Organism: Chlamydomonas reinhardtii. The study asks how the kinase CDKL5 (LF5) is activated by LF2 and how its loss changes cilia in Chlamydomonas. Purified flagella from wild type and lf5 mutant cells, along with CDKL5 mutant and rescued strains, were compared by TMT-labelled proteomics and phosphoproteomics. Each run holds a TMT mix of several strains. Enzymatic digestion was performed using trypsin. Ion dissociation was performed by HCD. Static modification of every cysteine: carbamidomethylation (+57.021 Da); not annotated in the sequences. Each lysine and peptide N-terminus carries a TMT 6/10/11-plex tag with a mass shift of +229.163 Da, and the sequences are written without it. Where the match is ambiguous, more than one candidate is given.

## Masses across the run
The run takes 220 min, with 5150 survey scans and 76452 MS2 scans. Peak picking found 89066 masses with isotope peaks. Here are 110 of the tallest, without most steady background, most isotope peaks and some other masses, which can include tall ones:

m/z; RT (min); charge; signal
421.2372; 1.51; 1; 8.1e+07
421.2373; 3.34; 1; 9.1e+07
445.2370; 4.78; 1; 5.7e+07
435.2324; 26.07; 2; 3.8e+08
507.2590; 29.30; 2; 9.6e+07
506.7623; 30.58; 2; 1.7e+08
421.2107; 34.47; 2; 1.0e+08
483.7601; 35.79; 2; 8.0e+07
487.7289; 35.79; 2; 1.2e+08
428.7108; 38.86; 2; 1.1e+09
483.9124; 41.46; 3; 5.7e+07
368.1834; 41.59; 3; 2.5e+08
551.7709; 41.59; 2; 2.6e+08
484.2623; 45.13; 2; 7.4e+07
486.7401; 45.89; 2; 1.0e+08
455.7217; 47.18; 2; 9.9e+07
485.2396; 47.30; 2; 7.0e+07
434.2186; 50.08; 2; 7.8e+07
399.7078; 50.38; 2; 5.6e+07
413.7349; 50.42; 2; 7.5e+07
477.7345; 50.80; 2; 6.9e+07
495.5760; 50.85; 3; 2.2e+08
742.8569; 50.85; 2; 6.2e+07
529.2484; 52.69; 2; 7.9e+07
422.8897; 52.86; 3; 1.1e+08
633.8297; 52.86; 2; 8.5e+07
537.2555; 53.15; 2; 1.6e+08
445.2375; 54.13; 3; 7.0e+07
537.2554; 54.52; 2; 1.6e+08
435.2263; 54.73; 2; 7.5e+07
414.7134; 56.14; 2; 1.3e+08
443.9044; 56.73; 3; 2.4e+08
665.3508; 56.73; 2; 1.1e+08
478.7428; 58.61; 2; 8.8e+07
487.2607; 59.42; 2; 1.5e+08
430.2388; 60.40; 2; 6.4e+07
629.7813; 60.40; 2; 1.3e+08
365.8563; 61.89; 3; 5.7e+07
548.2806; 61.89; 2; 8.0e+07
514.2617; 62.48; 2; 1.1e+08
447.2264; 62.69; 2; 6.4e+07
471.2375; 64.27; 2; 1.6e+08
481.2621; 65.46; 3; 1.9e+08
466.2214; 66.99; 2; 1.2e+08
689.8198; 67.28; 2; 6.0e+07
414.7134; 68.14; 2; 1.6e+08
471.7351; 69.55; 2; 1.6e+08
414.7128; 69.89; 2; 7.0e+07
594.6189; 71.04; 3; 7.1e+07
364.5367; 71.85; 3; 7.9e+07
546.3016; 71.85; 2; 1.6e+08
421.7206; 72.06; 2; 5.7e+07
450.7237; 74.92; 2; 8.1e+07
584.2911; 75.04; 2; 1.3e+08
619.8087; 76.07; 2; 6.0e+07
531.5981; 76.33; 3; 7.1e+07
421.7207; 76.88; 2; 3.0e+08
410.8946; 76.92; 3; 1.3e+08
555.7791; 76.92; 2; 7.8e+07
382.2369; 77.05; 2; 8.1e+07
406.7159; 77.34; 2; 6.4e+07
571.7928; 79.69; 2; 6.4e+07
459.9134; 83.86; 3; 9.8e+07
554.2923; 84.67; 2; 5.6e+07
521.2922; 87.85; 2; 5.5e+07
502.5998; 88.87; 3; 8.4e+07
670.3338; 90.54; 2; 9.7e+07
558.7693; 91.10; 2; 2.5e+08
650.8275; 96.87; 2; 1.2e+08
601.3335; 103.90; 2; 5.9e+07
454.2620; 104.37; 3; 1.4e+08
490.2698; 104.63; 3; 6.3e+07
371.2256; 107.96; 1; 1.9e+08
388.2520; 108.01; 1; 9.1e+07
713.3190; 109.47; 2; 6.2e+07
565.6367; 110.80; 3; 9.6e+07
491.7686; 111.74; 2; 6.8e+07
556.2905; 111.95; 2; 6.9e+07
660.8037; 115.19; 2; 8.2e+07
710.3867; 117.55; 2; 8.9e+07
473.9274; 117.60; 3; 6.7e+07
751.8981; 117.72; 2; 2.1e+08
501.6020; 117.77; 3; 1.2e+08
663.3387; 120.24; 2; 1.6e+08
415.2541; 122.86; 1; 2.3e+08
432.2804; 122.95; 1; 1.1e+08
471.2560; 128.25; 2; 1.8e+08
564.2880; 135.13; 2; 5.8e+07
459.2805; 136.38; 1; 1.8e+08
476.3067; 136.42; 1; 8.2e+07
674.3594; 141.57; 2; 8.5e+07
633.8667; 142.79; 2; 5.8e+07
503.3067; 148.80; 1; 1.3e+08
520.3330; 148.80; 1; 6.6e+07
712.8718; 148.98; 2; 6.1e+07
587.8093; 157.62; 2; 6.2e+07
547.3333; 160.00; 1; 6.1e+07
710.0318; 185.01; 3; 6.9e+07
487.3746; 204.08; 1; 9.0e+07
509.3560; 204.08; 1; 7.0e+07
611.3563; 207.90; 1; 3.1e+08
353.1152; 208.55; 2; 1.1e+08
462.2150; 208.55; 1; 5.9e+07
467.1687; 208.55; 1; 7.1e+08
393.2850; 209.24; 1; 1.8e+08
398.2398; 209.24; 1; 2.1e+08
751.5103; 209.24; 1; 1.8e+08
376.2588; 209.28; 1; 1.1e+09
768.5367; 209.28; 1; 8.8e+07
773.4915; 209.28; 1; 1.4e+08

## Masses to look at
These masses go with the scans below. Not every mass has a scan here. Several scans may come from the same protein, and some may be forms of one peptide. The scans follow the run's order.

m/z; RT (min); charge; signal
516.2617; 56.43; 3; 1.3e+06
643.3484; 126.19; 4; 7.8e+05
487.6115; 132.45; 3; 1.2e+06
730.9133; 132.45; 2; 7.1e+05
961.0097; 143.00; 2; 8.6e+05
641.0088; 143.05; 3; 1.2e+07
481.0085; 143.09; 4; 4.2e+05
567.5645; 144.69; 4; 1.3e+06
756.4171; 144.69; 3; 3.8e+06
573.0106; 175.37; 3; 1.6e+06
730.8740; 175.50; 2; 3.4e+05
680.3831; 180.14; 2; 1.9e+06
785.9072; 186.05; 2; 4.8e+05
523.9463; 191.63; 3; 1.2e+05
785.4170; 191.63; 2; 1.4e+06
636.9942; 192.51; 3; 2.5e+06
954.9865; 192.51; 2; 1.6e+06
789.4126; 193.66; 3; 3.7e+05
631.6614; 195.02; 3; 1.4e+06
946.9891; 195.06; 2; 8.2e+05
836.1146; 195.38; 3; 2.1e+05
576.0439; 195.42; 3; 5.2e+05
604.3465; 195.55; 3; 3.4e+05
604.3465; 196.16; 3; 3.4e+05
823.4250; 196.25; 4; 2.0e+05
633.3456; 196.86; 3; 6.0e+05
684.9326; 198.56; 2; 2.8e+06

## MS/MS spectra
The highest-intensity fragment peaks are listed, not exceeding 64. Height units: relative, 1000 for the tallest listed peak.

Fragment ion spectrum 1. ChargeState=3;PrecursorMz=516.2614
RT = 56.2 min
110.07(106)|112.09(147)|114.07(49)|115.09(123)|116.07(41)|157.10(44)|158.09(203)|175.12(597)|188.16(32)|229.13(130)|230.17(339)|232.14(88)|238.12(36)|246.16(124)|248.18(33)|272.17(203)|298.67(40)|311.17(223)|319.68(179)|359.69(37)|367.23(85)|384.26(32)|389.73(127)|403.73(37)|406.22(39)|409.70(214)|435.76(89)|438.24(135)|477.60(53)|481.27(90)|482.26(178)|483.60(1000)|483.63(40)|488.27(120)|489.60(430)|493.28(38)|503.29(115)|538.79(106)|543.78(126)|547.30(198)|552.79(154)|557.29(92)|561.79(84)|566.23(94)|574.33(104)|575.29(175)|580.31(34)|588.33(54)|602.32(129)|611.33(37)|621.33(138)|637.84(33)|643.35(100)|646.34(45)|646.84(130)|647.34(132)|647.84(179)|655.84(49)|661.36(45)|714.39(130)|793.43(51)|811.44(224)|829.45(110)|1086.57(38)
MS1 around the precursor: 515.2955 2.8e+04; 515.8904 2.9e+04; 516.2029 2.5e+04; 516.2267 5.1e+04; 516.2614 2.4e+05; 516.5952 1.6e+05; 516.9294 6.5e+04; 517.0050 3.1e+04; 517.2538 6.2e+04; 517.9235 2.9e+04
Marked peaks:
  175.12 y1
  246.16 y2
  503.29 y5
  574.33 y6
  367.23 b1
  482.26 b2
  319.68 b3++
  403.73 b5++
  158.09 y1-NH3
  229.13 y2-NH3
  643.35 y7-H3PO4
  714.39 y8-H3PO4
  811.44 y9-H3PO4
  406.22 y9-H3PO4++
  621.33 b3-NH3
  311.17 b3-NH3++
  359.69 b4-NH3++
  438.24 b6-H3PO4++
  552.79 b9-H3PO4++
  602.32 b10-H3PO4++
  637.84 b11-H3PO4++
  483.60 parent-H3PO4+++
  110.07 imm(H)
  112.09 imm(R-NH3)
  230.17 cleaved tag
Match: HDRPAS[+79.9663]AGTVAR
Match confidence: 99%
Other candidates: none close

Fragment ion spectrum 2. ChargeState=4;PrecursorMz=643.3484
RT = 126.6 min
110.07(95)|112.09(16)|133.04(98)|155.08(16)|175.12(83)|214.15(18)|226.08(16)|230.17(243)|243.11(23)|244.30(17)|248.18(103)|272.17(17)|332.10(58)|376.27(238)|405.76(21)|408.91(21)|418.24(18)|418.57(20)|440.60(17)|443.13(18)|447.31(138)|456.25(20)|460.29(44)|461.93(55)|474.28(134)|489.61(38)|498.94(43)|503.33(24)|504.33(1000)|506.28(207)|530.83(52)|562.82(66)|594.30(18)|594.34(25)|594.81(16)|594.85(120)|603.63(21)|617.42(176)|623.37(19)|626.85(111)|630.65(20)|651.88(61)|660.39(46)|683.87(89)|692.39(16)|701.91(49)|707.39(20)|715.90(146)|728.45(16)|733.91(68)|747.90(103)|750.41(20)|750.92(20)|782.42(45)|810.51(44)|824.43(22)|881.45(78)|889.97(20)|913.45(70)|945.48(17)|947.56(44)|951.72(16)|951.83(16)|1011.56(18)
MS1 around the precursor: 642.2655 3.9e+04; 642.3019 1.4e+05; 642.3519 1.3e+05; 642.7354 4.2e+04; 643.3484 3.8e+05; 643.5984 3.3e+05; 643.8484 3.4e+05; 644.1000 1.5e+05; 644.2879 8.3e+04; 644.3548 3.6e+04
Marked peaks:
  376.27 y1
  447.31 y2
  504.33 y3
  617.42 y4
  1011.56 b6
  506.28 b6++
  562.82 b7++
  626.85 b8++
  418.24 b8+++
  683.87 b10++
  456.25 b10+++
  747.90 b11++
  498.94 b11+++
  913.45 b14++
  728.45 y5-NH3
  810.51 b5-CH4SO
  947.56 b6-CH4SO
  243.11 int. NQ
  332.10 int. CGN
  110.07 imm(H)
  112.09 imm(R-NH3)
  133.04 imm(C(cam))
  230.17 cleaved tag
  418.57 b8+++ 13C
Match: M[+15.9949]REIVHIQGGQCGNQIGAK
Match confidence: 99%
Other candidates: none close

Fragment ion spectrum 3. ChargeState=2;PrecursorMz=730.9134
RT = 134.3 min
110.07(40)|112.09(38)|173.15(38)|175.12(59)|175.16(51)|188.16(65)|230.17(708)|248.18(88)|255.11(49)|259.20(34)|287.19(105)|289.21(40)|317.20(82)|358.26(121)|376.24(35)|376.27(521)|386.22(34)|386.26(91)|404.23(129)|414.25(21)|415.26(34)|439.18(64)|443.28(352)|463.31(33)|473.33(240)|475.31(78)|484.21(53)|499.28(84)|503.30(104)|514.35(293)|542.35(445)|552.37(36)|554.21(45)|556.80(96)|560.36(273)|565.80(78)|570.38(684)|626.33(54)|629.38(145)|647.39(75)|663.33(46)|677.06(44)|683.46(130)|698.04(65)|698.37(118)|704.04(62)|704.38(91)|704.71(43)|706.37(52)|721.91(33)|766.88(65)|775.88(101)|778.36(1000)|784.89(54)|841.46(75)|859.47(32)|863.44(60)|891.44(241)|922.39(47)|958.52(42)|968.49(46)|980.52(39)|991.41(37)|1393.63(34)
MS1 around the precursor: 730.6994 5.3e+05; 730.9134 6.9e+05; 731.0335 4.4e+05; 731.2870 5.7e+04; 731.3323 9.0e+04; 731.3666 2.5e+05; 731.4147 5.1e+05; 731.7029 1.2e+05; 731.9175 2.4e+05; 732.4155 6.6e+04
Marked peaks:
  376.27 y1
  473.33 y2
  570.38 y3
  683.46 y4
  958.52 y6
  317.20 b1
  404.23 b2
  503.30 b3
  663.33 b4
  778.36 b5
  891.44 b6
  358.26 y1-H2O
  552.37 y3-H2O
  386.22 b2-H2O
  289.21 a1
  376.24 a2
  475.31 a3
  863.44 a6
  721.91 parent-H2O++
  230.17 cleaved tag
Match: SSVCDIPPK
Match confidence: 99%
Other candidates: none close

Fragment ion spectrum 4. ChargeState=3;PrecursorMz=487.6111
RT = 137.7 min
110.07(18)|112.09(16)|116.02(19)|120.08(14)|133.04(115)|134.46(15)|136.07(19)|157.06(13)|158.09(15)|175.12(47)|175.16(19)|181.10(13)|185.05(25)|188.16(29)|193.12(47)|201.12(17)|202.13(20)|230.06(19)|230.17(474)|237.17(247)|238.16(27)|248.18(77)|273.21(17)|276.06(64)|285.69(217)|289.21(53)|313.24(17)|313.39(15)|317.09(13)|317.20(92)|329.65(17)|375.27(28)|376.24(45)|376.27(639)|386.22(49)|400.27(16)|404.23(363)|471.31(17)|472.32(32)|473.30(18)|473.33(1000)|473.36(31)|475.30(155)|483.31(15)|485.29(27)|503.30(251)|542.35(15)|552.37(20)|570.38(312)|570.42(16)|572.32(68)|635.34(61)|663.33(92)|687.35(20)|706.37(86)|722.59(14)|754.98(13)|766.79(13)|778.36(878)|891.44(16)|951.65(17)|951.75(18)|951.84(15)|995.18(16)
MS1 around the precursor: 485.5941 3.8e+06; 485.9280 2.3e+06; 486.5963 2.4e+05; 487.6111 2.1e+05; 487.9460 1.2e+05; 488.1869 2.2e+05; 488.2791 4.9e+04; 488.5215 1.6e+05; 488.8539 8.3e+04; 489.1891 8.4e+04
The same neutral mass as scan 3, at another charge, but 3 min later. Recurring here: scan 3's b2, b3, b4, b5, b6, y1, y2 and y3.
Marked peaks:
  376.27 y1
  473.33 y2
  237.17 y2++
  570.38 y3
  285.69 y3++
  317.20 b1
  404.23 b2
  503.30 b3
  663.33 b4
  778.36 b5
  891.44 b6
  552.37 y3-H2O
  386.22 b2-H2O
  485.29 b3-H2O
  289.21 a1
  376.24 a2
  475.30 a3
  635.34 a4
  276.06 int. CD
  133.04 imm(C(cam))
  230.17 cleaved tag
Match: SSVCDIPPK
Match confidence: 99%
Other candidates: none close

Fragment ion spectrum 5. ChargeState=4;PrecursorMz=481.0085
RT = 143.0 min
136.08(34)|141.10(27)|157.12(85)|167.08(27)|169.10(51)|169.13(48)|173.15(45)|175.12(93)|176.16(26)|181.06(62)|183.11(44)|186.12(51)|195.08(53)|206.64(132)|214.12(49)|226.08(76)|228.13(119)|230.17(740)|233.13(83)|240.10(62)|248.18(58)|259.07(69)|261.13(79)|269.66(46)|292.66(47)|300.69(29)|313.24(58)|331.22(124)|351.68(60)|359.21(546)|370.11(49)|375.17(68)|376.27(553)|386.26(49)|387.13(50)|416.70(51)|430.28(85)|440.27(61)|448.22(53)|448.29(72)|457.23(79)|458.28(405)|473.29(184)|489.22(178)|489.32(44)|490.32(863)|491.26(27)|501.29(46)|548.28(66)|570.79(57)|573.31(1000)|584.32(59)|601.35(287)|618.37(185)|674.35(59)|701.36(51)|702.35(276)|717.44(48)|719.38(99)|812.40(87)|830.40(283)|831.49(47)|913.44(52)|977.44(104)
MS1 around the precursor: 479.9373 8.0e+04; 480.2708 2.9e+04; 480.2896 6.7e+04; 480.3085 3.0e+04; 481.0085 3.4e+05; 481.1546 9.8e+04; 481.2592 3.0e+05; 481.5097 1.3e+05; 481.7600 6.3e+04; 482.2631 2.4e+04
Marked peaks:
  376.27 y1
  490.32 y2
  618.37 y3
  717.44 y4
  831.49 y5
  359.21 b1
  458.28 b2
  573.31 b3
  702.35 b4
  830.40 b5
  977.44 b6
  473.29 y2-NH3
  601.35 y3-NH3
  440.27 b2-H2O
  812.40 b5-H2O
  913.44 b6-CH4SO
  331.22 a1
  430.28 a2
  674.35 a4
  186.12 int. NV-CO
  214.12 int. NV
  228.13 int. LN
  233.13 int. M[+15.9949]L-CO
  261.13 int. M[+15.9949]L
  375.17 int. M[+15.9949]LN
  230.17 cleaved tag
Match: EVDEQM[+15.9949]LNVQNK
Match confidence: 99%
Other candidates: none close

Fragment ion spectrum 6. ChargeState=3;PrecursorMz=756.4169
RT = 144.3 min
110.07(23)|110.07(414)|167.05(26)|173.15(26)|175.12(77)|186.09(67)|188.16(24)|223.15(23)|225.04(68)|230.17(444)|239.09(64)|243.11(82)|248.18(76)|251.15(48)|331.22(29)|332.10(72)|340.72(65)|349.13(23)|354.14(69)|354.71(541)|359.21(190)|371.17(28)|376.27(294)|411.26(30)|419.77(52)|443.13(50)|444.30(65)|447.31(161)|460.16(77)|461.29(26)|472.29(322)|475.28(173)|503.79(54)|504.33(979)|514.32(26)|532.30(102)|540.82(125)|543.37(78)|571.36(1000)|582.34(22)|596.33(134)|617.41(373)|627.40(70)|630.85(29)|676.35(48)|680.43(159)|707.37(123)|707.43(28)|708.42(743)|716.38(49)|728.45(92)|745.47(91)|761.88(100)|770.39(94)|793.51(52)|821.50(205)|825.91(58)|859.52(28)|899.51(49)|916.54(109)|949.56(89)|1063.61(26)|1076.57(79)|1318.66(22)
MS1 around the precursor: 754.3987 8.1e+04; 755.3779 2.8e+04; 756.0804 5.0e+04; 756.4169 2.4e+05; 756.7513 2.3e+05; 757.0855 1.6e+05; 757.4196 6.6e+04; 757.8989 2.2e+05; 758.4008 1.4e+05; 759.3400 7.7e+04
Against scan 2, the neutral mass is about 303.14 Da lighter. The peaks in common include that scan's y1, y2, y3 and y4. Moved by the same mass, divided by the ion's charge: scan 2's b6 to 708.42 (b4 here), b6++ to 354.71 (b4++ here), b7++ to 411.26 (b5++ here), b8++ to 475.28 (b6++ here), b10++ to 532.30 (b8++ here).
Marked peaks:
  376.27 y1
  447.31 y2
  504.33 y3
  617.41 y4
  745.47 y5
  859.52 y6
  916.54 y7
  1076.57 y8
  1318.66 y11
  359.21 b1
  472.29 b2
  571.36 b3
  708.42 b4
  354.71 b4++
  821.50 b5
  411.26 b5++
  949.56 b6
  475.28 b6++
  503.79 b7++
  1063.61 b8
  532.30 b8++
  596.33 b9++
  676.35 b10++
  761.88 b12++
  825.91 b13++
  728.45 y5-NH3
  899.51 y7-NH3
  331.22 a1
  444.30 a2
  543.37 a3
  680.43 a4
  793.51 a5
  186.09 int. QG
  223.15 int. HI-CO
  243.11 int. NQ
  251.15 int. HI
  332.10 int. CGN
  371.17 int. QGGQ
  460.16 int. QCGN
  110.07 imm(H)
  230.17 cleaved tag
Match: EIVHIQGGQCGNQIGAK
Match confidence: 99%
Other candidates: none close

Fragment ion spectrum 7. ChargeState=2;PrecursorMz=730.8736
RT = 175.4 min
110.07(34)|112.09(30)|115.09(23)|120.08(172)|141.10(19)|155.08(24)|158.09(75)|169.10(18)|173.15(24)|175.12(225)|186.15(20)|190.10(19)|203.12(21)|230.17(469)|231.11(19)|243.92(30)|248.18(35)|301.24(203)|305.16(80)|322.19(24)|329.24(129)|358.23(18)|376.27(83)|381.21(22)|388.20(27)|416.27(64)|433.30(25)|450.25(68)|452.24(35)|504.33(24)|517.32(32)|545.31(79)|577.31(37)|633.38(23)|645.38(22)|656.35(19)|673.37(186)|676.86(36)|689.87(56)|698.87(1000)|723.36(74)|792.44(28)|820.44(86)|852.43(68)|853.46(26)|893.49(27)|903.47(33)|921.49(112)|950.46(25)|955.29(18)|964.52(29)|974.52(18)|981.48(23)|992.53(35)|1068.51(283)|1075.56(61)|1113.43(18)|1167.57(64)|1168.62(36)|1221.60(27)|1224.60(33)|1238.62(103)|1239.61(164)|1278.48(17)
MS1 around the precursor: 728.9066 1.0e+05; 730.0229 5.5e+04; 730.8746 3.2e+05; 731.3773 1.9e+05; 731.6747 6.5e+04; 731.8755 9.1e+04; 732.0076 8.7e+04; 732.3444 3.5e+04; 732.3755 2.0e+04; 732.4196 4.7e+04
Marked peaks:
  175.12 y1
  322.19 y2
  329.24 b1
  416.27 b2
  545.31 b3
  673.37 b4
  820.44 b5
  921.49 b6
  992.53 b7
  158.09 y1-NH3
  305.16 y2-NH3
  577.31 y5-CH4SO
  852.43 y7-CH4SO
  981.48 y8-CH4SO
  1068.51 y9-CH4SO
  656.35 b4-NH3
  903.47 b6-H2O
  974.52 b7-H2O
  1075.56 b8-CH4SO
  301.24 a1
  517.32 a3
  645.38 a4
  792.44 a5
  893.49 a6
  964.52 a7
  698.87 parent-CH4SO++
  112.09 imm(R-NH3)
  120.08 imm(F)
  230.17 cleaved tag
Match: VSEQFTAM[+15.9949]FR
Match confidence: 99%
Other candidates: none close

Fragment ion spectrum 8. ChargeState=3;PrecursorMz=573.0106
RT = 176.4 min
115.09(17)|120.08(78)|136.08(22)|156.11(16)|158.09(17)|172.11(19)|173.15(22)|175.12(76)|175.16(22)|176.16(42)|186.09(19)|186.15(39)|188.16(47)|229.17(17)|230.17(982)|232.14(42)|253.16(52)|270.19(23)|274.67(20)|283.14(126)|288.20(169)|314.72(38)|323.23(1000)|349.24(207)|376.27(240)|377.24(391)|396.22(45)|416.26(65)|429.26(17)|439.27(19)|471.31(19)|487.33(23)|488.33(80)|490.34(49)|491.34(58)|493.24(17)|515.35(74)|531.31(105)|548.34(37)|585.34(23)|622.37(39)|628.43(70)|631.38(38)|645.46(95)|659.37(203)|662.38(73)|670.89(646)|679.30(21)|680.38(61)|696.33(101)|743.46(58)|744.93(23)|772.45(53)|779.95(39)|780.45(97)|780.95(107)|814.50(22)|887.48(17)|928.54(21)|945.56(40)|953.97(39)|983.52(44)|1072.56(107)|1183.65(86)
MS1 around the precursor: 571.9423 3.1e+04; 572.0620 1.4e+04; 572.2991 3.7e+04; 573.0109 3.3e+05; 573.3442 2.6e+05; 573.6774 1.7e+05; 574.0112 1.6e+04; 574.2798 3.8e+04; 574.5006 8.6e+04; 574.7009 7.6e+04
Marked peaks:
  376.27 y1
  645.46 y3
  323.23 y3++
  416.26 y5++
  945.56 y6
  622.37 y9++
  670.89 y10++
  377.24 b1
  531.31 b3
  659.37 b4
  772.45 b5
  1072.56 b8
  515.35 y2-NH3
  628.43 y3-NH3
  314.72 y3-NH3++
  743.46 y4-NH3
  814.50 y5-NH3
  928.54 y6-NH3
  585.34 y8-NH3++
  349.24 a1
  631.38 a4
  158.09 int. GQ-CO
  186.09 int. GQ
  270.19 int. LR
  283.14 int. PGQ
  396.22 int. PGQL
  120.08 imm(F)
  230.17 cleaved tag
Match: FPGQLNADLRK
Match confidence: 99%
Other candidates: none close

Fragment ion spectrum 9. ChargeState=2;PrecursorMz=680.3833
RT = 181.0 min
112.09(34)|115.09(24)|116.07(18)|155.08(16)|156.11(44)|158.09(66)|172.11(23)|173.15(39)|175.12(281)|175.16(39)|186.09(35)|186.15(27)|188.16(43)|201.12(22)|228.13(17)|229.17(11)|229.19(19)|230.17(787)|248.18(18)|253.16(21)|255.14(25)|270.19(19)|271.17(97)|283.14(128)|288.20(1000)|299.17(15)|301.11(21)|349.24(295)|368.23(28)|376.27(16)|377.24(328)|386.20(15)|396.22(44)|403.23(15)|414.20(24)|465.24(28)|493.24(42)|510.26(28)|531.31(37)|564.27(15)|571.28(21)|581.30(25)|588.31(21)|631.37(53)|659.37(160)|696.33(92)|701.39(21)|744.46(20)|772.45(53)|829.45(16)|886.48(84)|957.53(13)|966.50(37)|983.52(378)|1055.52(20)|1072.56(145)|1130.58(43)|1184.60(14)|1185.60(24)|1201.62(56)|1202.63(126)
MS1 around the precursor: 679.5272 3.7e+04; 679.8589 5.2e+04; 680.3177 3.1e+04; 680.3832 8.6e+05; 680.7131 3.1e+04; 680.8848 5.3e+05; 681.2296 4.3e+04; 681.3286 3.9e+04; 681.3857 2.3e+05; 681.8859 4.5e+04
Relative to scan 8, this peptide measures about 357.26 Da lighter. Shared peaks include scan 8's b1, b3, b4, b5 and b8. Moved by the same mass: that scan's y3 to 288.20 (y2 here), y6 to 588.31 (y5 here).
Marked peaks:
  175.12 y1
  288.20 y2
  403.23 y3
  588.31 y5
  701.39 y6
  829.45 y7
  983.52 y9
  377.24 b1
  531.31 b3
  659.37 b4
  772.45 b5
  957.53 b7
  1072.56 b8
  158.09 y1-NH3
  270.19 y2-H2O
  271.17 y2-NH3
  386.20 y3-NH3
  571.28 y5-NH3
  966.50 y9-NH3
  1055.52 b8-NH3
  349.24 a1
  631.37 a4
  744.46 a5
  155.08 int. PG
  186.09 int. GQ
  228.13 int. LN
  283.14 int. PGQ
  299.17 int. GQL
  301.11 int. NAD
  396.22 int. PGQL
  414.20 int. LNAD
  510.26 int. PGQLN
  581.30 int. PGQLNA
  112.09 imm(R-NH3)
  230.17 cleaved tag
Match: FPGQLNADLR
Match confidence: 99%
Other candidates: none close

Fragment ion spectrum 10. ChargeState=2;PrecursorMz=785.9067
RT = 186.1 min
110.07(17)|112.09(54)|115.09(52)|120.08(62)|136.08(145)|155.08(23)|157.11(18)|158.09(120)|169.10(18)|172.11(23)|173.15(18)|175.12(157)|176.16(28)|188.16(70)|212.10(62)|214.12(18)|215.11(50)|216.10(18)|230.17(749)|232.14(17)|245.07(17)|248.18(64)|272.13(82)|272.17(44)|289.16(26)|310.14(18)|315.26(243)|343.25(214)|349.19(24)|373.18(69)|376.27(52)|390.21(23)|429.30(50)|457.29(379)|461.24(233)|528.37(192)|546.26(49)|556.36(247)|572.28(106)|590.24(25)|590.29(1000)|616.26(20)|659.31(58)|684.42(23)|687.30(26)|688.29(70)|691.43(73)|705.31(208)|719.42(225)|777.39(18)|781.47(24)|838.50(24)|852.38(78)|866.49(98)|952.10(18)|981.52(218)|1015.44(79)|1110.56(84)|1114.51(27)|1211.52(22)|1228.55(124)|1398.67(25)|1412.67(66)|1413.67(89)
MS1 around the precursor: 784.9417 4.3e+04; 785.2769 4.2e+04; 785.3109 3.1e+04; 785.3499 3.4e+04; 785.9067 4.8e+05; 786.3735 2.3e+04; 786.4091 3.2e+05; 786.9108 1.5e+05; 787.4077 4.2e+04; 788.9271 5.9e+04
Marked peaks:
  175.12 y1
  232.14 y2
  289.16 y3
  390.21 y4
  461.24 y5
  590.29 y6
  705.31 y7
  852.38 y8
  1015.44 y9
  1114.51 y10
  1228.55 y11
  343.25 b1
  457.29 b2
  556.36 b3
  719.42 b4
  866.49 b5
  981.52 b6
  1110.56 b7
  157.11 y1-H2O
  158.09 y1-NH3
  215.11 y2-NH3
  272.13 y3-NH3
  373.18 y4-NH3
  572.28 y6-H2O
  687.30 y7-H2O
  688.29 y7-NH3
  1211.52 y11-NH3
  315.26 a1
  429.30 a2
  528.37 a3
  691.43 a4
  838.50 a5
  777.39 parent-NH3++
  214.12 int. NV
  216.10 int. TGG
  112.09 imm(R-NH3)
  120.08 imm(F)
  136.08 imm(Y)
  230.17 cleaved tag
Match: INVYFN[+0.9840]EATGGR
Match confidence: 99%
Other candidates: none close

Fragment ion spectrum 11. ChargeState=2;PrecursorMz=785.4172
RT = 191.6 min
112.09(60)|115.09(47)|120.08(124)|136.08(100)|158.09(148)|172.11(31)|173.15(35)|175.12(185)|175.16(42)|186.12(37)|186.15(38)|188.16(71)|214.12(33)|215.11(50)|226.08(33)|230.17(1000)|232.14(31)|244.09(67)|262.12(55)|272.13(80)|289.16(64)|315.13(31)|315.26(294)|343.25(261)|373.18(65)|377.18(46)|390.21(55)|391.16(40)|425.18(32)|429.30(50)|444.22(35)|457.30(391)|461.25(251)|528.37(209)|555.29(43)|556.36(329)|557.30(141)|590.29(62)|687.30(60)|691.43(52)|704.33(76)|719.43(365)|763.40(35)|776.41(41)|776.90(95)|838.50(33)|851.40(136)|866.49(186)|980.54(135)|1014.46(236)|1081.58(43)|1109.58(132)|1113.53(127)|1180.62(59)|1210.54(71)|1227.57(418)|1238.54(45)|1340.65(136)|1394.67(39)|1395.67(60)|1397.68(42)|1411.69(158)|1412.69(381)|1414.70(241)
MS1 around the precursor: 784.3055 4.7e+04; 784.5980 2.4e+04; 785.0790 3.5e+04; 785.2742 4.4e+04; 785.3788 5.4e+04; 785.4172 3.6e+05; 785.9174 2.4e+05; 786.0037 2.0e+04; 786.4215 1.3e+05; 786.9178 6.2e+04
Compared with scan 10, this peptide measures about 0.98 Da lighter. The peaks in common include that scan's b4, b5, y1, y2, y3, y4, y5 and y6. Shifted by that mass: that scan's b6 to 980.54, b7 to 1109.58, y7 to 704.33, y8 to 851.40, y9 to 1014.46.
Marked peaks:
  175.12 y1
  232.14 y2
  289.16 y3
  390.21 y4
  461.25 y5
  590.29 y6
  704.33 y7
  851.40 y8
  1014.46 y9
  1113.53 y10
  1227.57 y11
  343.25 b1
  457.30 b2
  556.36 b3
  719.43 b4
  866.49 b5
  980.54 b6
  1109.58 b7
  1180.62 b8
  158.09 y1-NH3
  215.11 y2-NH3
  272.13 y3-NH3
  373.18 y4-NH3
  444.22 y5-NH3
  687.30 y7-NH3
  1210.54 y11-NH3
  315.26 a1
  429.30 a2
  528.37 a3
  691.43 a4
  838.50 a5
  1081.58 a7
  776.41 parent-H2O++
  776.90 parent-NH3++
  186.12 int. NV-CO
  214.12 int. NV
  226.08 int. NE-H2O
  244.09 int. NE
  262.12 int. FN
  315.13 int. NEA
  377.18 int. NVY
  391.16 int. FNE
  425.18 int. YFN
  112.09 imm(R-NH3)
  120.08 imm(F)
  136.08 imm(Y)
  230.17 cleaved tag
Match: INVYFNEATGGR
Match confidence: 99%
Other candidates: none close

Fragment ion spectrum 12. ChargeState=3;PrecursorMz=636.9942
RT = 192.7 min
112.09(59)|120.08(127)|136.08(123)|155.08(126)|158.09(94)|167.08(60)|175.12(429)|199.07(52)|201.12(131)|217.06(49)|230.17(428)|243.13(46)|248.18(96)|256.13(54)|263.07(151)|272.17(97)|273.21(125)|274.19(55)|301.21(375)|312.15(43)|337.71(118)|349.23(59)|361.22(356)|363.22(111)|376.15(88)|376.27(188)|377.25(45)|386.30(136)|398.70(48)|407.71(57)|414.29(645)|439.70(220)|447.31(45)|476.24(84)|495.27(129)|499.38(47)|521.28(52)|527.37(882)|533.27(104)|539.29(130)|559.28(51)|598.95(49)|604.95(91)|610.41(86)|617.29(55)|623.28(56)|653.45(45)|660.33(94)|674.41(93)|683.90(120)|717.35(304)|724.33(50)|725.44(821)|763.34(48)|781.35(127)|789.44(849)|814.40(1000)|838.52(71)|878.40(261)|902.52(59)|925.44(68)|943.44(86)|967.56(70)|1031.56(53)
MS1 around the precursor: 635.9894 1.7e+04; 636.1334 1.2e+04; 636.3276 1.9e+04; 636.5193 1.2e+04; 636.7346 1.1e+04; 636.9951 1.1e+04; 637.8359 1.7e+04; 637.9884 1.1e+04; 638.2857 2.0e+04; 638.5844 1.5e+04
Marked peaks:
  175.12 y1
  274.19 y2
  361.22 y3
  476.24 y4
  623.28 y5
  724.33 y6
  781.35 y7
  878.40 y8
  439.70 y8++
  301.21 b1
  414.29 b2
  527.37 b3
  674.41 b4
  789.44 b5
  902.52 b6
  1031.56 b7
  158.09 y1-NH3
  559.28 y5-CH4SO
  660.33 y6-CH4SO
  717.35 y7-CH4SO
  763.34 y7-H2O
  814.40 y8-CH4SO
  407.71 y8-CH4SO++
  943.44 y9-CH4SO
  610.41 b4-CH4SO
  725.44 b5-CH4SO
  838.52 b6-CH4SO
  967.56 b7-CH4SO
  273.21 a1
  386.30 a2
  499.38 a3
  155.08 int. PG
  243.13 int. LE
  256.13 int. PGT
  263.07 int. M[+15.9949]D
  376.15 int. LM[+15.9949]D
  112.09 imm(R-NH3)
  230.17 cleaved tag
Match: AILM[+15.9949]DLEPGTM[+15.9949]DSVR
Match confidence: 99%
Other candidates: none close

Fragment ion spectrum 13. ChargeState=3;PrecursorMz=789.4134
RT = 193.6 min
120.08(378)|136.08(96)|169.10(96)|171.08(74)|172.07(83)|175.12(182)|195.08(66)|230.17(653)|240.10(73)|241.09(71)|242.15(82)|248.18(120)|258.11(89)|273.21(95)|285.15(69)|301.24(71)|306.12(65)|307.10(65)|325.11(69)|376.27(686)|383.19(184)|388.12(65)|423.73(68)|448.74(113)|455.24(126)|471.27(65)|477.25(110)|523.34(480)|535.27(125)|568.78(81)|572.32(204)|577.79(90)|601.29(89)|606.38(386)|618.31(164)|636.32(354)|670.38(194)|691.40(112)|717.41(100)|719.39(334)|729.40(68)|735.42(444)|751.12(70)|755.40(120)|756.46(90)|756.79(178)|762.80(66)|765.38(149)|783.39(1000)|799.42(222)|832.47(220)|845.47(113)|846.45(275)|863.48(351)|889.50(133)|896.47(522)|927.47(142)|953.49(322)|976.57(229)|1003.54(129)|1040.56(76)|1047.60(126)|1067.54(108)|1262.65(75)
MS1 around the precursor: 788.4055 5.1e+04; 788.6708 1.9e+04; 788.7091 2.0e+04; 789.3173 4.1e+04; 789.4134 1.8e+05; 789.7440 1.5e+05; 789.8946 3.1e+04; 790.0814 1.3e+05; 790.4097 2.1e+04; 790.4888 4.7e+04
Marked peaks:
  376.27 y1
  523.34 y2
  670.38 y3
  799.42 y4
  927.47 y5
  1040.56 y6
  535.27 b3
  636.32 b4
  783.39 b5
  896.47 b6
  953.49 b7
  1067.54 b8
  606.38 y3-CH4SO
  735.42 y4-CH4SO
  863.48 y5-CH4SO
  455.24 y5-H2O++
  976.57 y6-CH4SO
  1047.60 y7-CH4SO
  471.27 b3-CH4SO
  572.32 b4-CH4SO
  618.31 b4-H2O
  719.39 b5-CH4SO
  765.38 b5-H2O
  832.47 b6-CH4SO
  889.50 b7-CH4SO
  1003.54 b8-CH4SO
  1262.65 b11-CH4SO
  755.40 a5
  172.07 int. GN
  240.10 int. QE-H2O
  242.15 int. IQ
  258.11 int. QE
  285.15 int. IGN
  120.08 imm(F)
  230.17 cleaved tag
Match: M[+15.9949]SATFIGNSTAIQEM[+15.9949]FK
Match confidence: 99%
Other candidates: none close

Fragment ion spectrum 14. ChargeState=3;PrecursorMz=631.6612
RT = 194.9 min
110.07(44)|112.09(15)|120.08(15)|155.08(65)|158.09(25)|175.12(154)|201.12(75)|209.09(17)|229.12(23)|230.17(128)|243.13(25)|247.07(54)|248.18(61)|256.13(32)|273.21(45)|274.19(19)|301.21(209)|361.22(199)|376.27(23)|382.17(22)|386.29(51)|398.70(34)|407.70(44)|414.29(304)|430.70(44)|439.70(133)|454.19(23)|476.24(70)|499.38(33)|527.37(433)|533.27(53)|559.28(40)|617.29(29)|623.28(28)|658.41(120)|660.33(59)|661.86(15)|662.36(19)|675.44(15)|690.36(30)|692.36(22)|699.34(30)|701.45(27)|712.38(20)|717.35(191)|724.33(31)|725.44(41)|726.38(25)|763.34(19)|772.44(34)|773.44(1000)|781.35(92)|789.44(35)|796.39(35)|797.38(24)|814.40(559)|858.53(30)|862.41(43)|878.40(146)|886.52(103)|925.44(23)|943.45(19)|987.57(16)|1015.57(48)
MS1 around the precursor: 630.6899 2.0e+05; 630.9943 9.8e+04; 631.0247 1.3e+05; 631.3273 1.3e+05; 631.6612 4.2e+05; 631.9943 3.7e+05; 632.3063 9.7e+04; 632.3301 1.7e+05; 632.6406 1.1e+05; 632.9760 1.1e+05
Relative to scan 12, the neutral mass is about 16.00 Da lighter. The peaks in common include scan 12's y2, y3, y4, y5, y6, y7, y8 and y8++. Moved by the same mass: scan 12's b4 to 658.41, b5 to 773.44, b6 to 886.52, b7 to 1015.57.
Marked peaks:
  175.12 y1
  274.19 y2
  361.22 y3
  476.24 y4
  623.28 y5
  724.33 y6
  781.35 y7
  878.40 y8
  439.70 y8++
  301.21 b1
  414.29 b2
  527.37 b3
  658.41 b4
  773.44 b5
  886.52 b6
  1015.57 b7
  158.09 y1-NH3
  559.28 y5-CH4SO
  660.33 y6-CH4SO
  717.35 y7-CH4SO
  763.34 y7-H2O
  382.17 y7-H2O++
  814.40 y8-CH4SO
  407.70 y8-CH4SO++
  430.70 y8-H2O++
  943.45 y9-CH4SO
  273.21 a1
  386.29 a2
  499.38 a3
  858.53 a6
  987.57 a7
  155.08 int. PG
  201.12 int. DL-CO
  229.12 int. DL
  243.13 int. LE
  247.07 int. MD
  256.13 int. PGT
  112.09 imm(R-NH3)
  230.17 cleaved tag
Match: AILMDLEPGTM[+15.9949]DSVR
Match confidence: 99%
Other candidates: none close

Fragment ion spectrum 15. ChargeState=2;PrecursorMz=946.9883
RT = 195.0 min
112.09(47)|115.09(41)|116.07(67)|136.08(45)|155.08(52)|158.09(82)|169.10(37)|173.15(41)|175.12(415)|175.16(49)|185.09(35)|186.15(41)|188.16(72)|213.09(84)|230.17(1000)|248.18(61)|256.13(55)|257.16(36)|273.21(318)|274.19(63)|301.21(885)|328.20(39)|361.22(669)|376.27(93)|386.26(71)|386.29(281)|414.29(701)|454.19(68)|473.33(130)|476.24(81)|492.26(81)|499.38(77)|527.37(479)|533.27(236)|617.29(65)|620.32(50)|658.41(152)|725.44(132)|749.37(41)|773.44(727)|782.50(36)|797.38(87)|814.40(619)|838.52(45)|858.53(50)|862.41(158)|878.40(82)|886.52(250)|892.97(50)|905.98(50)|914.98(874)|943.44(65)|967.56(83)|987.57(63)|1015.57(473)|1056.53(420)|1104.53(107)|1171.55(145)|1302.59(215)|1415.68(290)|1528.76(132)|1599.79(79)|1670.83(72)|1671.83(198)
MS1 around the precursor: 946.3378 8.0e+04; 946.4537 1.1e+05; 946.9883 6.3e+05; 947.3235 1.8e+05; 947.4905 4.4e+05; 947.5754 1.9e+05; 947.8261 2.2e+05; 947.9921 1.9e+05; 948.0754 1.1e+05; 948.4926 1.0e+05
Same neutral mass as scan 14, in a different charge state and at about the same time. Shared peaks include that scan's b5, b6, b7, y1, y2, y3, y4 and y8.
Marked peaks:
  175.12 y1
  274.19 y2
  361.22 y3
  476.24 y4
  878.40 y8
  301.21 b1
  414.29 b2
  527.37 b3
  658.41 b4
  773.44 b5
  886.52 b6
  1015.57 b7
  158.09 y1-NH3
  257.16 y2-NH3
  814.40 y8-CH4SO
  943.44 y9-CH4SO
  1056.53 y10-CH4SO
  1171.55 y11-CH4SO
  1302.59 y12-CH4SO
  1415.68 y13-CH4SO
  1528.76 y14-CH4SO
  273.21 a1
  386.29 a2
  499.38 a3
  858.53 a6
  987.57 a7
  914.98 parent-CH4SO++
  155.08 int. PG
  256.13 int. PGT
  112.09 imm(R-NH3)
  230.17 cleaved tag
Match: AILMDLEPGTM[+15.9949]DSVR
Match confidence: 99%
Other candidates: none close

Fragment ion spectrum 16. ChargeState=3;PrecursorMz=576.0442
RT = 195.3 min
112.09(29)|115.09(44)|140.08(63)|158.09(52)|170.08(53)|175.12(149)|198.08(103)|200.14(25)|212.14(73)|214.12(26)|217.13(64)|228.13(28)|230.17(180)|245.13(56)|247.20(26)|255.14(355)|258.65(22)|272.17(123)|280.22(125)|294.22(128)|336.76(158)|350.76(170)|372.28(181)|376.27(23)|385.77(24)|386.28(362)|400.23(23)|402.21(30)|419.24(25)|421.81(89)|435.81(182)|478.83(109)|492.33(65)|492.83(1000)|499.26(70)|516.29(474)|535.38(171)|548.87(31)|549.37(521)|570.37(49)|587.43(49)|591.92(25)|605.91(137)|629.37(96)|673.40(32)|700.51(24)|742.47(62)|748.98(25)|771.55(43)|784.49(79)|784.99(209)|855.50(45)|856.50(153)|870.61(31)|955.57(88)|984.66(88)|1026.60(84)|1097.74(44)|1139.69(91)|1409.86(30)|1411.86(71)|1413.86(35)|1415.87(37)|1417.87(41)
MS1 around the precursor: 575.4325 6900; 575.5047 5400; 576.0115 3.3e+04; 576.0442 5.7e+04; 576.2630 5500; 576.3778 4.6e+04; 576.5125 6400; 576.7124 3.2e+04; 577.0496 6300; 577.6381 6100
Marked peaks:
  175.12 y1
  272.17 y2
  419.24 y3
  516.29 y4
  258.65 y4++
  629.37 y5
  856.50 y7
  955.57 y8
  1026.60 y9
  1139.69 y10
  587.43 b1
  294.22 b1++
  700.51 b2
  350.76 b2++
  771.55 b3
  386.28 b3++
  870.61 b4
  435.81 b4++
  984.66 b5
  492.83 b5++
  1097.74 b6
  549.37 b6++
  605.91 b7++
  158.09 y1-NH3
  255.14 y2-NH3
  402.21 y3-NH3
  499.26 y4-NH3
  570.37 parent-NH3+++
  200.14 int. NL-CO
  214.12 int. VN
  217.13 int. PF-CO
  228.13 int. NL
  245.13 int. PF
  112.09 imm(R-NH3)
  230.17 cleaved tag
Match: KLAVNLIPFPR
Match confidence: 99%
Other candidates: none close

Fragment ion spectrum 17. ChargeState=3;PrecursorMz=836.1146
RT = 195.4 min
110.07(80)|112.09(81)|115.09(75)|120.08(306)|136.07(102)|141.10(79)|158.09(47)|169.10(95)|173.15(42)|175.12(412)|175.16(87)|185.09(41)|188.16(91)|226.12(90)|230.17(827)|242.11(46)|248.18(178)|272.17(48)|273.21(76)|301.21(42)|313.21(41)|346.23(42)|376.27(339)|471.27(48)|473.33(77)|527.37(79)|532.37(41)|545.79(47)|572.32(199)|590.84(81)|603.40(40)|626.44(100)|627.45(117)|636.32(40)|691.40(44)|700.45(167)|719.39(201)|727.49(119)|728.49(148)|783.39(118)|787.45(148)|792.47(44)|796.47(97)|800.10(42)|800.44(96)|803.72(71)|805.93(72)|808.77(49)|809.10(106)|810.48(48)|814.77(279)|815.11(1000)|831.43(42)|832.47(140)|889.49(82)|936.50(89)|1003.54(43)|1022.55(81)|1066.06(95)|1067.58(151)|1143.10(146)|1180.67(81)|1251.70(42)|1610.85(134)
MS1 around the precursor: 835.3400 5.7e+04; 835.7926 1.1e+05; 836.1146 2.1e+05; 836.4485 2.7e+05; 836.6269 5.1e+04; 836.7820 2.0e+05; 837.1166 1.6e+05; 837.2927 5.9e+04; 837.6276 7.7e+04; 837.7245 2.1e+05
Compared with scan 13, this peptide measures about 140.10 Da heavier. Recurring here: scan 13's b4 and b5. Moved by the same mass: that scan's y3 to 810.48 (y4 here), y5 to 1067.58 (y6 here), y6 to 1180.67 (y7 here).
Marked peaks:
  175.12 y1
  810.48 y4
  1067.58 y6
  1180.67 y7
  590.84 y7++
  1251.70 y8
  1610.85 y12
  805.93 y12++
  636.32 b4
  783.39 b5
  158.09 y1-NH3
  792.47 y4-H2O
  471.27 b3-CH4SO
  572.32 b4-CH4SO
  719.39 b5-CH4SO
  832.47 b6-CH4SO
  889.49 b7-CH4SO
  1003.54 b8-CH4SO
  814.77 parent-CH4SO+++
  112.09 imm(R-NH3)
  120.08 imm(F)
  230.17 cleaved tag
Match: M[+15.9949]SATFIGNSTAIQEMFKR
Match confidence: 99%
Other candidates: none close

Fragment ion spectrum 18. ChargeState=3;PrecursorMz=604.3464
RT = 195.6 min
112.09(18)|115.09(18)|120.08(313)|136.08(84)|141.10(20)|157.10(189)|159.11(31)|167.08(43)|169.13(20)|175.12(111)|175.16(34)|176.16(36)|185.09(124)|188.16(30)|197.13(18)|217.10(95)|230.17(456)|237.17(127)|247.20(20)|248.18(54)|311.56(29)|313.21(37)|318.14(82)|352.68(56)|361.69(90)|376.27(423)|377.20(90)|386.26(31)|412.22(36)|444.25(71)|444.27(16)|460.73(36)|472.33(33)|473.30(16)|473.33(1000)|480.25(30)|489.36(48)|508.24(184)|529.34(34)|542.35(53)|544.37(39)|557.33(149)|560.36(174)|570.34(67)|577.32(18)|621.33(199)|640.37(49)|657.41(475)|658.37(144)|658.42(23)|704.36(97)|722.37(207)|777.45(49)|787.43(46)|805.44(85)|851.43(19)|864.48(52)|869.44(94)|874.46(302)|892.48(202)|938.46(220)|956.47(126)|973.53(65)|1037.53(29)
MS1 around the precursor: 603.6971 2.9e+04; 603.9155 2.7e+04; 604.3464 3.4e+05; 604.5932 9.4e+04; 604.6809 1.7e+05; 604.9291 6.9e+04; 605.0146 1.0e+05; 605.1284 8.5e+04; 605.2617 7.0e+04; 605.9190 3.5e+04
Marked peaks:
  376.27 y1
  473.33 y2
  237.17 y2++
  560.36 y3
  657.41 y4
  377.20 b1
  508.24 b2
  621.33 b3
  722.37 b4
  869.44 b5
  956.47 b6
  542.35 y3-H2O
  444.25 b2-CH4SO
  557.33 b3-CH4SO
  704.36 b4-H2O
  805.44 b5-CH4SO
  851.43 b5-H2O
  892.48 b6-CH4SO
  938.46 b6-H2O
  1037.53 b7-H2O
  480.25 a2
  157.10 int. PS-CO
  167.08 int. PS-H2O
  169.13 int. VP-CO
  185.09 int. PS
  197.13 int. VP
  120.08 imm(F)
  230.17 cleaved tag
Match: M[+15.9949]MLTFSVVPSPK
Match confidence: 90%
Other candidates: MM[+15.9949]LTFSVVPSPK (confidence 10%)
Localization is not certain.

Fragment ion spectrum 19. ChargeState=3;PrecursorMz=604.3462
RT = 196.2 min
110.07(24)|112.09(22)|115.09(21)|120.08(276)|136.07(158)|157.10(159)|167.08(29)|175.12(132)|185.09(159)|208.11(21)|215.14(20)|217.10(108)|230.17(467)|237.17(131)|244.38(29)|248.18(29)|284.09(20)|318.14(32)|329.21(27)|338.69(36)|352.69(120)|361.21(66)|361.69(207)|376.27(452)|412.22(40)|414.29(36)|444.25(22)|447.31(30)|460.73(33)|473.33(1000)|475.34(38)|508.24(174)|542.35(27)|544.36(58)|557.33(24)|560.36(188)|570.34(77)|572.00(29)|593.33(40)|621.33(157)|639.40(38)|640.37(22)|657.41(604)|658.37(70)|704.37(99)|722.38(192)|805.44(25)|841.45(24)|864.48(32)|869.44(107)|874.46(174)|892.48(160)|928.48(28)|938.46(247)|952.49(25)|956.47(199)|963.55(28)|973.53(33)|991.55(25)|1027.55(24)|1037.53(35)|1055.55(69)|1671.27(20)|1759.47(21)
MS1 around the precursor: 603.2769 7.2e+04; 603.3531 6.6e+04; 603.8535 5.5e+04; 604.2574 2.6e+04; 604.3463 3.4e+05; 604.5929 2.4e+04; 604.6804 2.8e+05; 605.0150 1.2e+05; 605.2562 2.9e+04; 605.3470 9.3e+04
The same precursor as scan 18. A modification may sit on another residue here, which would move the fragments between the two sites. Shared peaks include scan 18's b4, b5, b6, y1, y2, y2++, y3 and y4.
Marked peaks:
  376.27 y1
  473.33 y2
  237.17 y2++
  560.36 y3
  657.41 y4
  329.21 y4++
  361.21 b1
  508.24 b2
  621.33 b3
  722.38 b4
  869.44 b5
  956.47 b6
  1055.55 b7
  542.35 y3-H2O
  639.40 y4-H2O
  444.25 b2-CH4SO
  557.33 b3-CH4SO
  658.37 b4-CH4SO
  704.37 b4-H2O
  805.44 b5-CH4SO
  892.48 b6-CH4SO
  938.46 b6-H2O
  991.55 b7-CH4SO
  1037.53 b7-H2O
  593.33 a3
  841.45 a5
  928.48 a6
  1027.55 a7
  157.10 int. PS-CO
  167.08 int. PS-H2O
  185.09 int. PS
  215.14 int. LT
  120.08 imm(F)
  230.17 cleaved tag
Match: MM[+15.9949]LTFSVVPSPK
Match confidence: 98%
Other candidates: none close

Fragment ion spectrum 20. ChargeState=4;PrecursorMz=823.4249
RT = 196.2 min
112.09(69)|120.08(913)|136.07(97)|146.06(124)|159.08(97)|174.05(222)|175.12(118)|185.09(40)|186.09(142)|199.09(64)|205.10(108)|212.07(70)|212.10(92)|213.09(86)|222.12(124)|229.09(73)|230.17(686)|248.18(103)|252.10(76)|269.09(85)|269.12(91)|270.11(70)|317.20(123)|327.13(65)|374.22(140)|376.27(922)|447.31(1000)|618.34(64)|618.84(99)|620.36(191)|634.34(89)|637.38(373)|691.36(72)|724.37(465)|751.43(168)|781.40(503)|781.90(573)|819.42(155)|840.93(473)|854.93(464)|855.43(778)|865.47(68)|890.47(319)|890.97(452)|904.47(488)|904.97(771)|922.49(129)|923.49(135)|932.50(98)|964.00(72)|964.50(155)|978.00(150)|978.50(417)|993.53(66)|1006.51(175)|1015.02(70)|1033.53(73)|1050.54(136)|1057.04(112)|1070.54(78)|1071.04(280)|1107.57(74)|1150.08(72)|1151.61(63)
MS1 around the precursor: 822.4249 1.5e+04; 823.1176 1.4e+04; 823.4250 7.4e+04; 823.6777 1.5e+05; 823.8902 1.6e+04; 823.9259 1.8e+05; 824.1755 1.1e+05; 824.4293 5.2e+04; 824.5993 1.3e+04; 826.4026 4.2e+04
Marked peaks:
  376.27 y1
  447.31 y2
  637.38 y3
  751.43 y4
  865.47 y5
  922.49 y6
  993.53 y7
  1050.54 y8
  317.20 b1
  374.22 b2
  634.34 b4
  691.36 b5
  819.42 b6
  932.50 b7
  618.34 b9++
  724.37 b11++
  781.40 b12++
  854.93 b13++
  904.47 b14++
  978.00 b15++
  1006.51 b16++
  1070.54 b17++
  620.36 y3-NH3
  1033.53 y8-NH3
  159.08 int. TG
  185.09 int. PD-CO
  186.09 int. GQ
  205.10 int. FG
  213.09 int. PD
  229.09 int. NN
  327.13 int. PDN
  112.09 imm(R-NH3)
  120.08 imm(F)
  136.07 imm(Y)
  230.17 cleaved tag
  781.90 b12++ 13C
  855.43 b13++ 13C
  904.97 b14++ 13C
  923.49 y6 13C
Match: SGPYGQIFRPDNFVFGQTGAGNNW[+3.9949]AK
Match confidence: 90%
Other candidates: none close

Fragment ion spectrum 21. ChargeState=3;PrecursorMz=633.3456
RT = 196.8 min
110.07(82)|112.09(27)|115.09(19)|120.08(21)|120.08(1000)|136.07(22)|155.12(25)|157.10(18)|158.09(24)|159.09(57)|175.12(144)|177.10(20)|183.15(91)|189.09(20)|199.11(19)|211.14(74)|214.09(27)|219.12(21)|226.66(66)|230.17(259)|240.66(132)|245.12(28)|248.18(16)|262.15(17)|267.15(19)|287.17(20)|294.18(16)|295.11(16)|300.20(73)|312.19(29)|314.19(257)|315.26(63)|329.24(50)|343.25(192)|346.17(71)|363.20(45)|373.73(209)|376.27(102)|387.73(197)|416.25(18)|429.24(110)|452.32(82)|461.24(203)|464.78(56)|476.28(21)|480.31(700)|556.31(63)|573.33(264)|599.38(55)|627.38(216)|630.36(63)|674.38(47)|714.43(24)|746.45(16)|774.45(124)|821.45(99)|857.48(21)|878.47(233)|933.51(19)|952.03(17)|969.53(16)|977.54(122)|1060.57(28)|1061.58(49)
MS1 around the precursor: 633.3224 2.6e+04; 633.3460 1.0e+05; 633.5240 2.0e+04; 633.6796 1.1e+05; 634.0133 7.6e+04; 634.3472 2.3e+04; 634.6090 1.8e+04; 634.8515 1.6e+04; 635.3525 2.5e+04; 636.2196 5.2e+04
Marked peaks:
  175.12 y1
  262.15 y2
  363.20 y3
  476.28 y4
  573.33 y5
  287.17 y5++
  674.38 y6
  821.45 y7
  878.47 y8
  977.54 y9
  343.25 b1
  480.31 b2
  240.66 b2++
  627.38 b3
  314.19 b3++
  774.45 b4
  387.73 b4++
  461.24 b5++
  158.09 y1-NH3
  245.12 y2-NH3
  346.17 y3-NH3
  556.31 y5-NH3
  1060.57 y10-CH4SO
  857.48 b5-CH4SO
  315.26 a1
  452.32 a2
  599.38 a3
  746.45 a4
  157.10 int. VG
  183.15 int. PL-CO
  189.09 int. TS
  199.11 int. TP
  211.14 int. PL
  294.18 int. TPL-H2O
  295.11 int. FM[+15.9949]
  312.19 int. TPL
  110.07 imm(H)
  112.09 imm(R-NH3)
  120.08 imm(F)
  230.17 cleaved tag
Match: LHFFM[+15.9949]VGFTPLTSR
Match confidence: 99%
Other candidates: none close

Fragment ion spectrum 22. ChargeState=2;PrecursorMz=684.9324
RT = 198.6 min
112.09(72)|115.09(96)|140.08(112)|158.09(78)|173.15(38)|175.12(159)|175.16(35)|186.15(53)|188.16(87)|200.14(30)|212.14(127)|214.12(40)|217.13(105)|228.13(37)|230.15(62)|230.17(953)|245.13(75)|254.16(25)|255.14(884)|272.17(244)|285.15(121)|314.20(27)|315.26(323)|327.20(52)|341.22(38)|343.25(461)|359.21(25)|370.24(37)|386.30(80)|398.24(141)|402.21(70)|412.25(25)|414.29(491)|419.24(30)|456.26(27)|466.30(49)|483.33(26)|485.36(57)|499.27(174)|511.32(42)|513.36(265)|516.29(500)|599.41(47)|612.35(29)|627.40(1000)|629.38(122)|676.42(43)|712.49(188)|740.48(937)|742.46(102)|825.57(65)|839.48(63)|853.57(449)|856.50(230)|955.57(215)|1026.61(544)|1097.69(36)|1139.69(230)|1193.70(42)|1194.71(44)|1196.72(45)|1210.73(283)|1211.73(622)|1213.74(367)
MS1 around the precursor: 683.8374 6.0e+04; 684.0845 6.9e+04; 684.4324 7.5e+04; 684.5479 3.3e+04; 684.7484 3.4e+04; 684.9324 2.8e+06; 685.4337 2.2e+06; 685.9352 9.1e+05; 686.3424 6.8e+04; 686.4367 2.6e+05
Compared with scan 16, the neutral mass is about 357.26 Da lighter. The peaks in common include that scan's y1, y2, y3, y4, y5, y7, y8 and y9. Moved by the same mass: scan 16's b2 to 343.25 (b1 here), b3 to 414.29 (b2 here), b4 to 513.36 (b3 here), b5 to 627.40 (b4 here), b6 to 740.48 (b5 here).
Marked peaks:
  175.12 y1
  272.17 y2
  419.24 y3
  516.29 y4
  629.38 y5
  742.46 y6
  856.50 y7
  955.57 y8
  1026.61 y9
  343.25 b1
  414.29 b2
  513.36 b3
  627.40 b4
  740.48 b5
  853.57 b6
  1097.69 b8
  158.09 y1-NH3
  254.16 y2-H2O
  255.14 y2-NH3
  402.21 y3-NH3
  499.27 y4-NH3
  612.35 y5-NH3
  839.48 y7-NH3
  315.26 a1
  386.30 a2
  485.36 a3
  599.41 a4
  712.49 a5
  825.57 a6
  676.42 parent-NH3++
  200.14 int. NL-CO
  214.12 int. VN
  217.13 int. PF-CO
  228.13 int. NL
  245.13 int. PF
  285.15 int. AVN
  327.20 int. VNL
  341.22 int. NLI
  398.24 int. AVNL
  112.09 imm(R-NH3)
  230.17 cleaved tag
Match: LAVNLIPFPR
Match confidence: 99%
Other candidates: none close

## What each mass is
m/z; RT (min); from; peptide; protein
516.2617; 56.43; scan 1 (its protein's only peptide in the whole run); HDRPAS[+79.9663]AGTVAR; Uncharacterized protein (A0A2K3CUF4) (rests on one peptide)
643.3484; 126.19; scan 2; M[+15.9949]REIVHIQGGQCGNQIGAK; TUBB1
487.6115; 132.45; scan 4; SSVCDIPPK; TUBB1
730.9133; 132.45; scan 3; SSVCDIPPK; TUBB1
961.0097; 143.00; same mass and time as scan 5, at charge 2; EVDEQM[+15.9949]LNVQNK; TUBB1
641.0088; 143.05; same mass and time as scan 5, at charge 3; EVDEQM[+15.9949]LNVQNK; TUBB1
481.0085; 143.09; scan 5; EVDEQM[+15.9949]LNVQNK; TUBB1
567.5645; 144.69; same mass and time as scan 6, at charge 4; EIVHIQGGQCGNQIGAK; TUBB1
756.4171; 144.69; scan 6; EIVHIQGGQCGNQIGAK; TUBB1
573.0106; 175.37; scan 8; FPGQLNADLRK; TUBB1
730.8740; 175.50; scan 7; VSEQFTAM[+15.9949]FR; TUBB1
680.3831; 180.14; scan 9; FPGQLNADLR; TUBB1
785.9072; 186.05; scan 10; INVYFN[+0.9840]EATGGR; TUBB1
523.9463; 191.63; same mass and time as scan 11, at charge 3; INVYFNEATGGR; TUBB1
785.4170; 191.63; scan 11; INVYFNEATGGR; TUBB1
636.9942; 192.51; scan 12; AILM[+15.9949]DLEPGTM[+15.9949]DSVR; TUBB1
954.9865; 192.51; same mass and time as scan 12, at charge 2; AILM[+15.9949]DLEPGTM[+15.9949]DSVR; TUBB1
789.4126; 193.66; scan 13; M[+15.9949]SATFIGNSTAIQEM[+15.9949]FK; TUBB1
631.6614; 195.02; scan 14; AILMDLEPGTM[+15.9949]DSVR; TUBB1
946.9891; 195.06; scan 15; AILMDLEPGTM[+15.9949]DSVR; TUBB1
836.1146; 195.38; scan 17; M[+15.9949]SATFIGNSTAIQEMFKR; TUBB1
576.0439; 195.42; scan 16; KLAVNLIPFPR; TUBB1
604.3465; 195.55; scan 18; M[+15.9949]MLTFSVVPSPK (site uncertain); TUBB1
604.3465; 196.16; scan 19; MM[+15.9949]LTFSVVPSPK; TUBB1
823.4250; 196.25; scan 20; SGPYGQIFRPDNFVFGQTGAGNNW[+3.9949]AK; TUBB1
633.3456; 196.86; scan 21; LHFFM[+15.9949]VGFTPLTSR; TUBB1
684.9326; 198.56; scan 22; LAVNLIPFPR; TUBB1

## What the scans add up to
- Scans 2, 3, 4, 5, 6, 7, 8, 9, 10, 11, 12, 13, 14, 15, 16, 17, 18, 19, 20, 21 and 22: 16 peptides of Tubulin beta-1/beta-2 chain (TUBB1, P04690). These scans cover residues 1-19, 47-58, 63-103, 163-174, 242-276, 325-336, 351-359 and 363-390 of its 443 residues.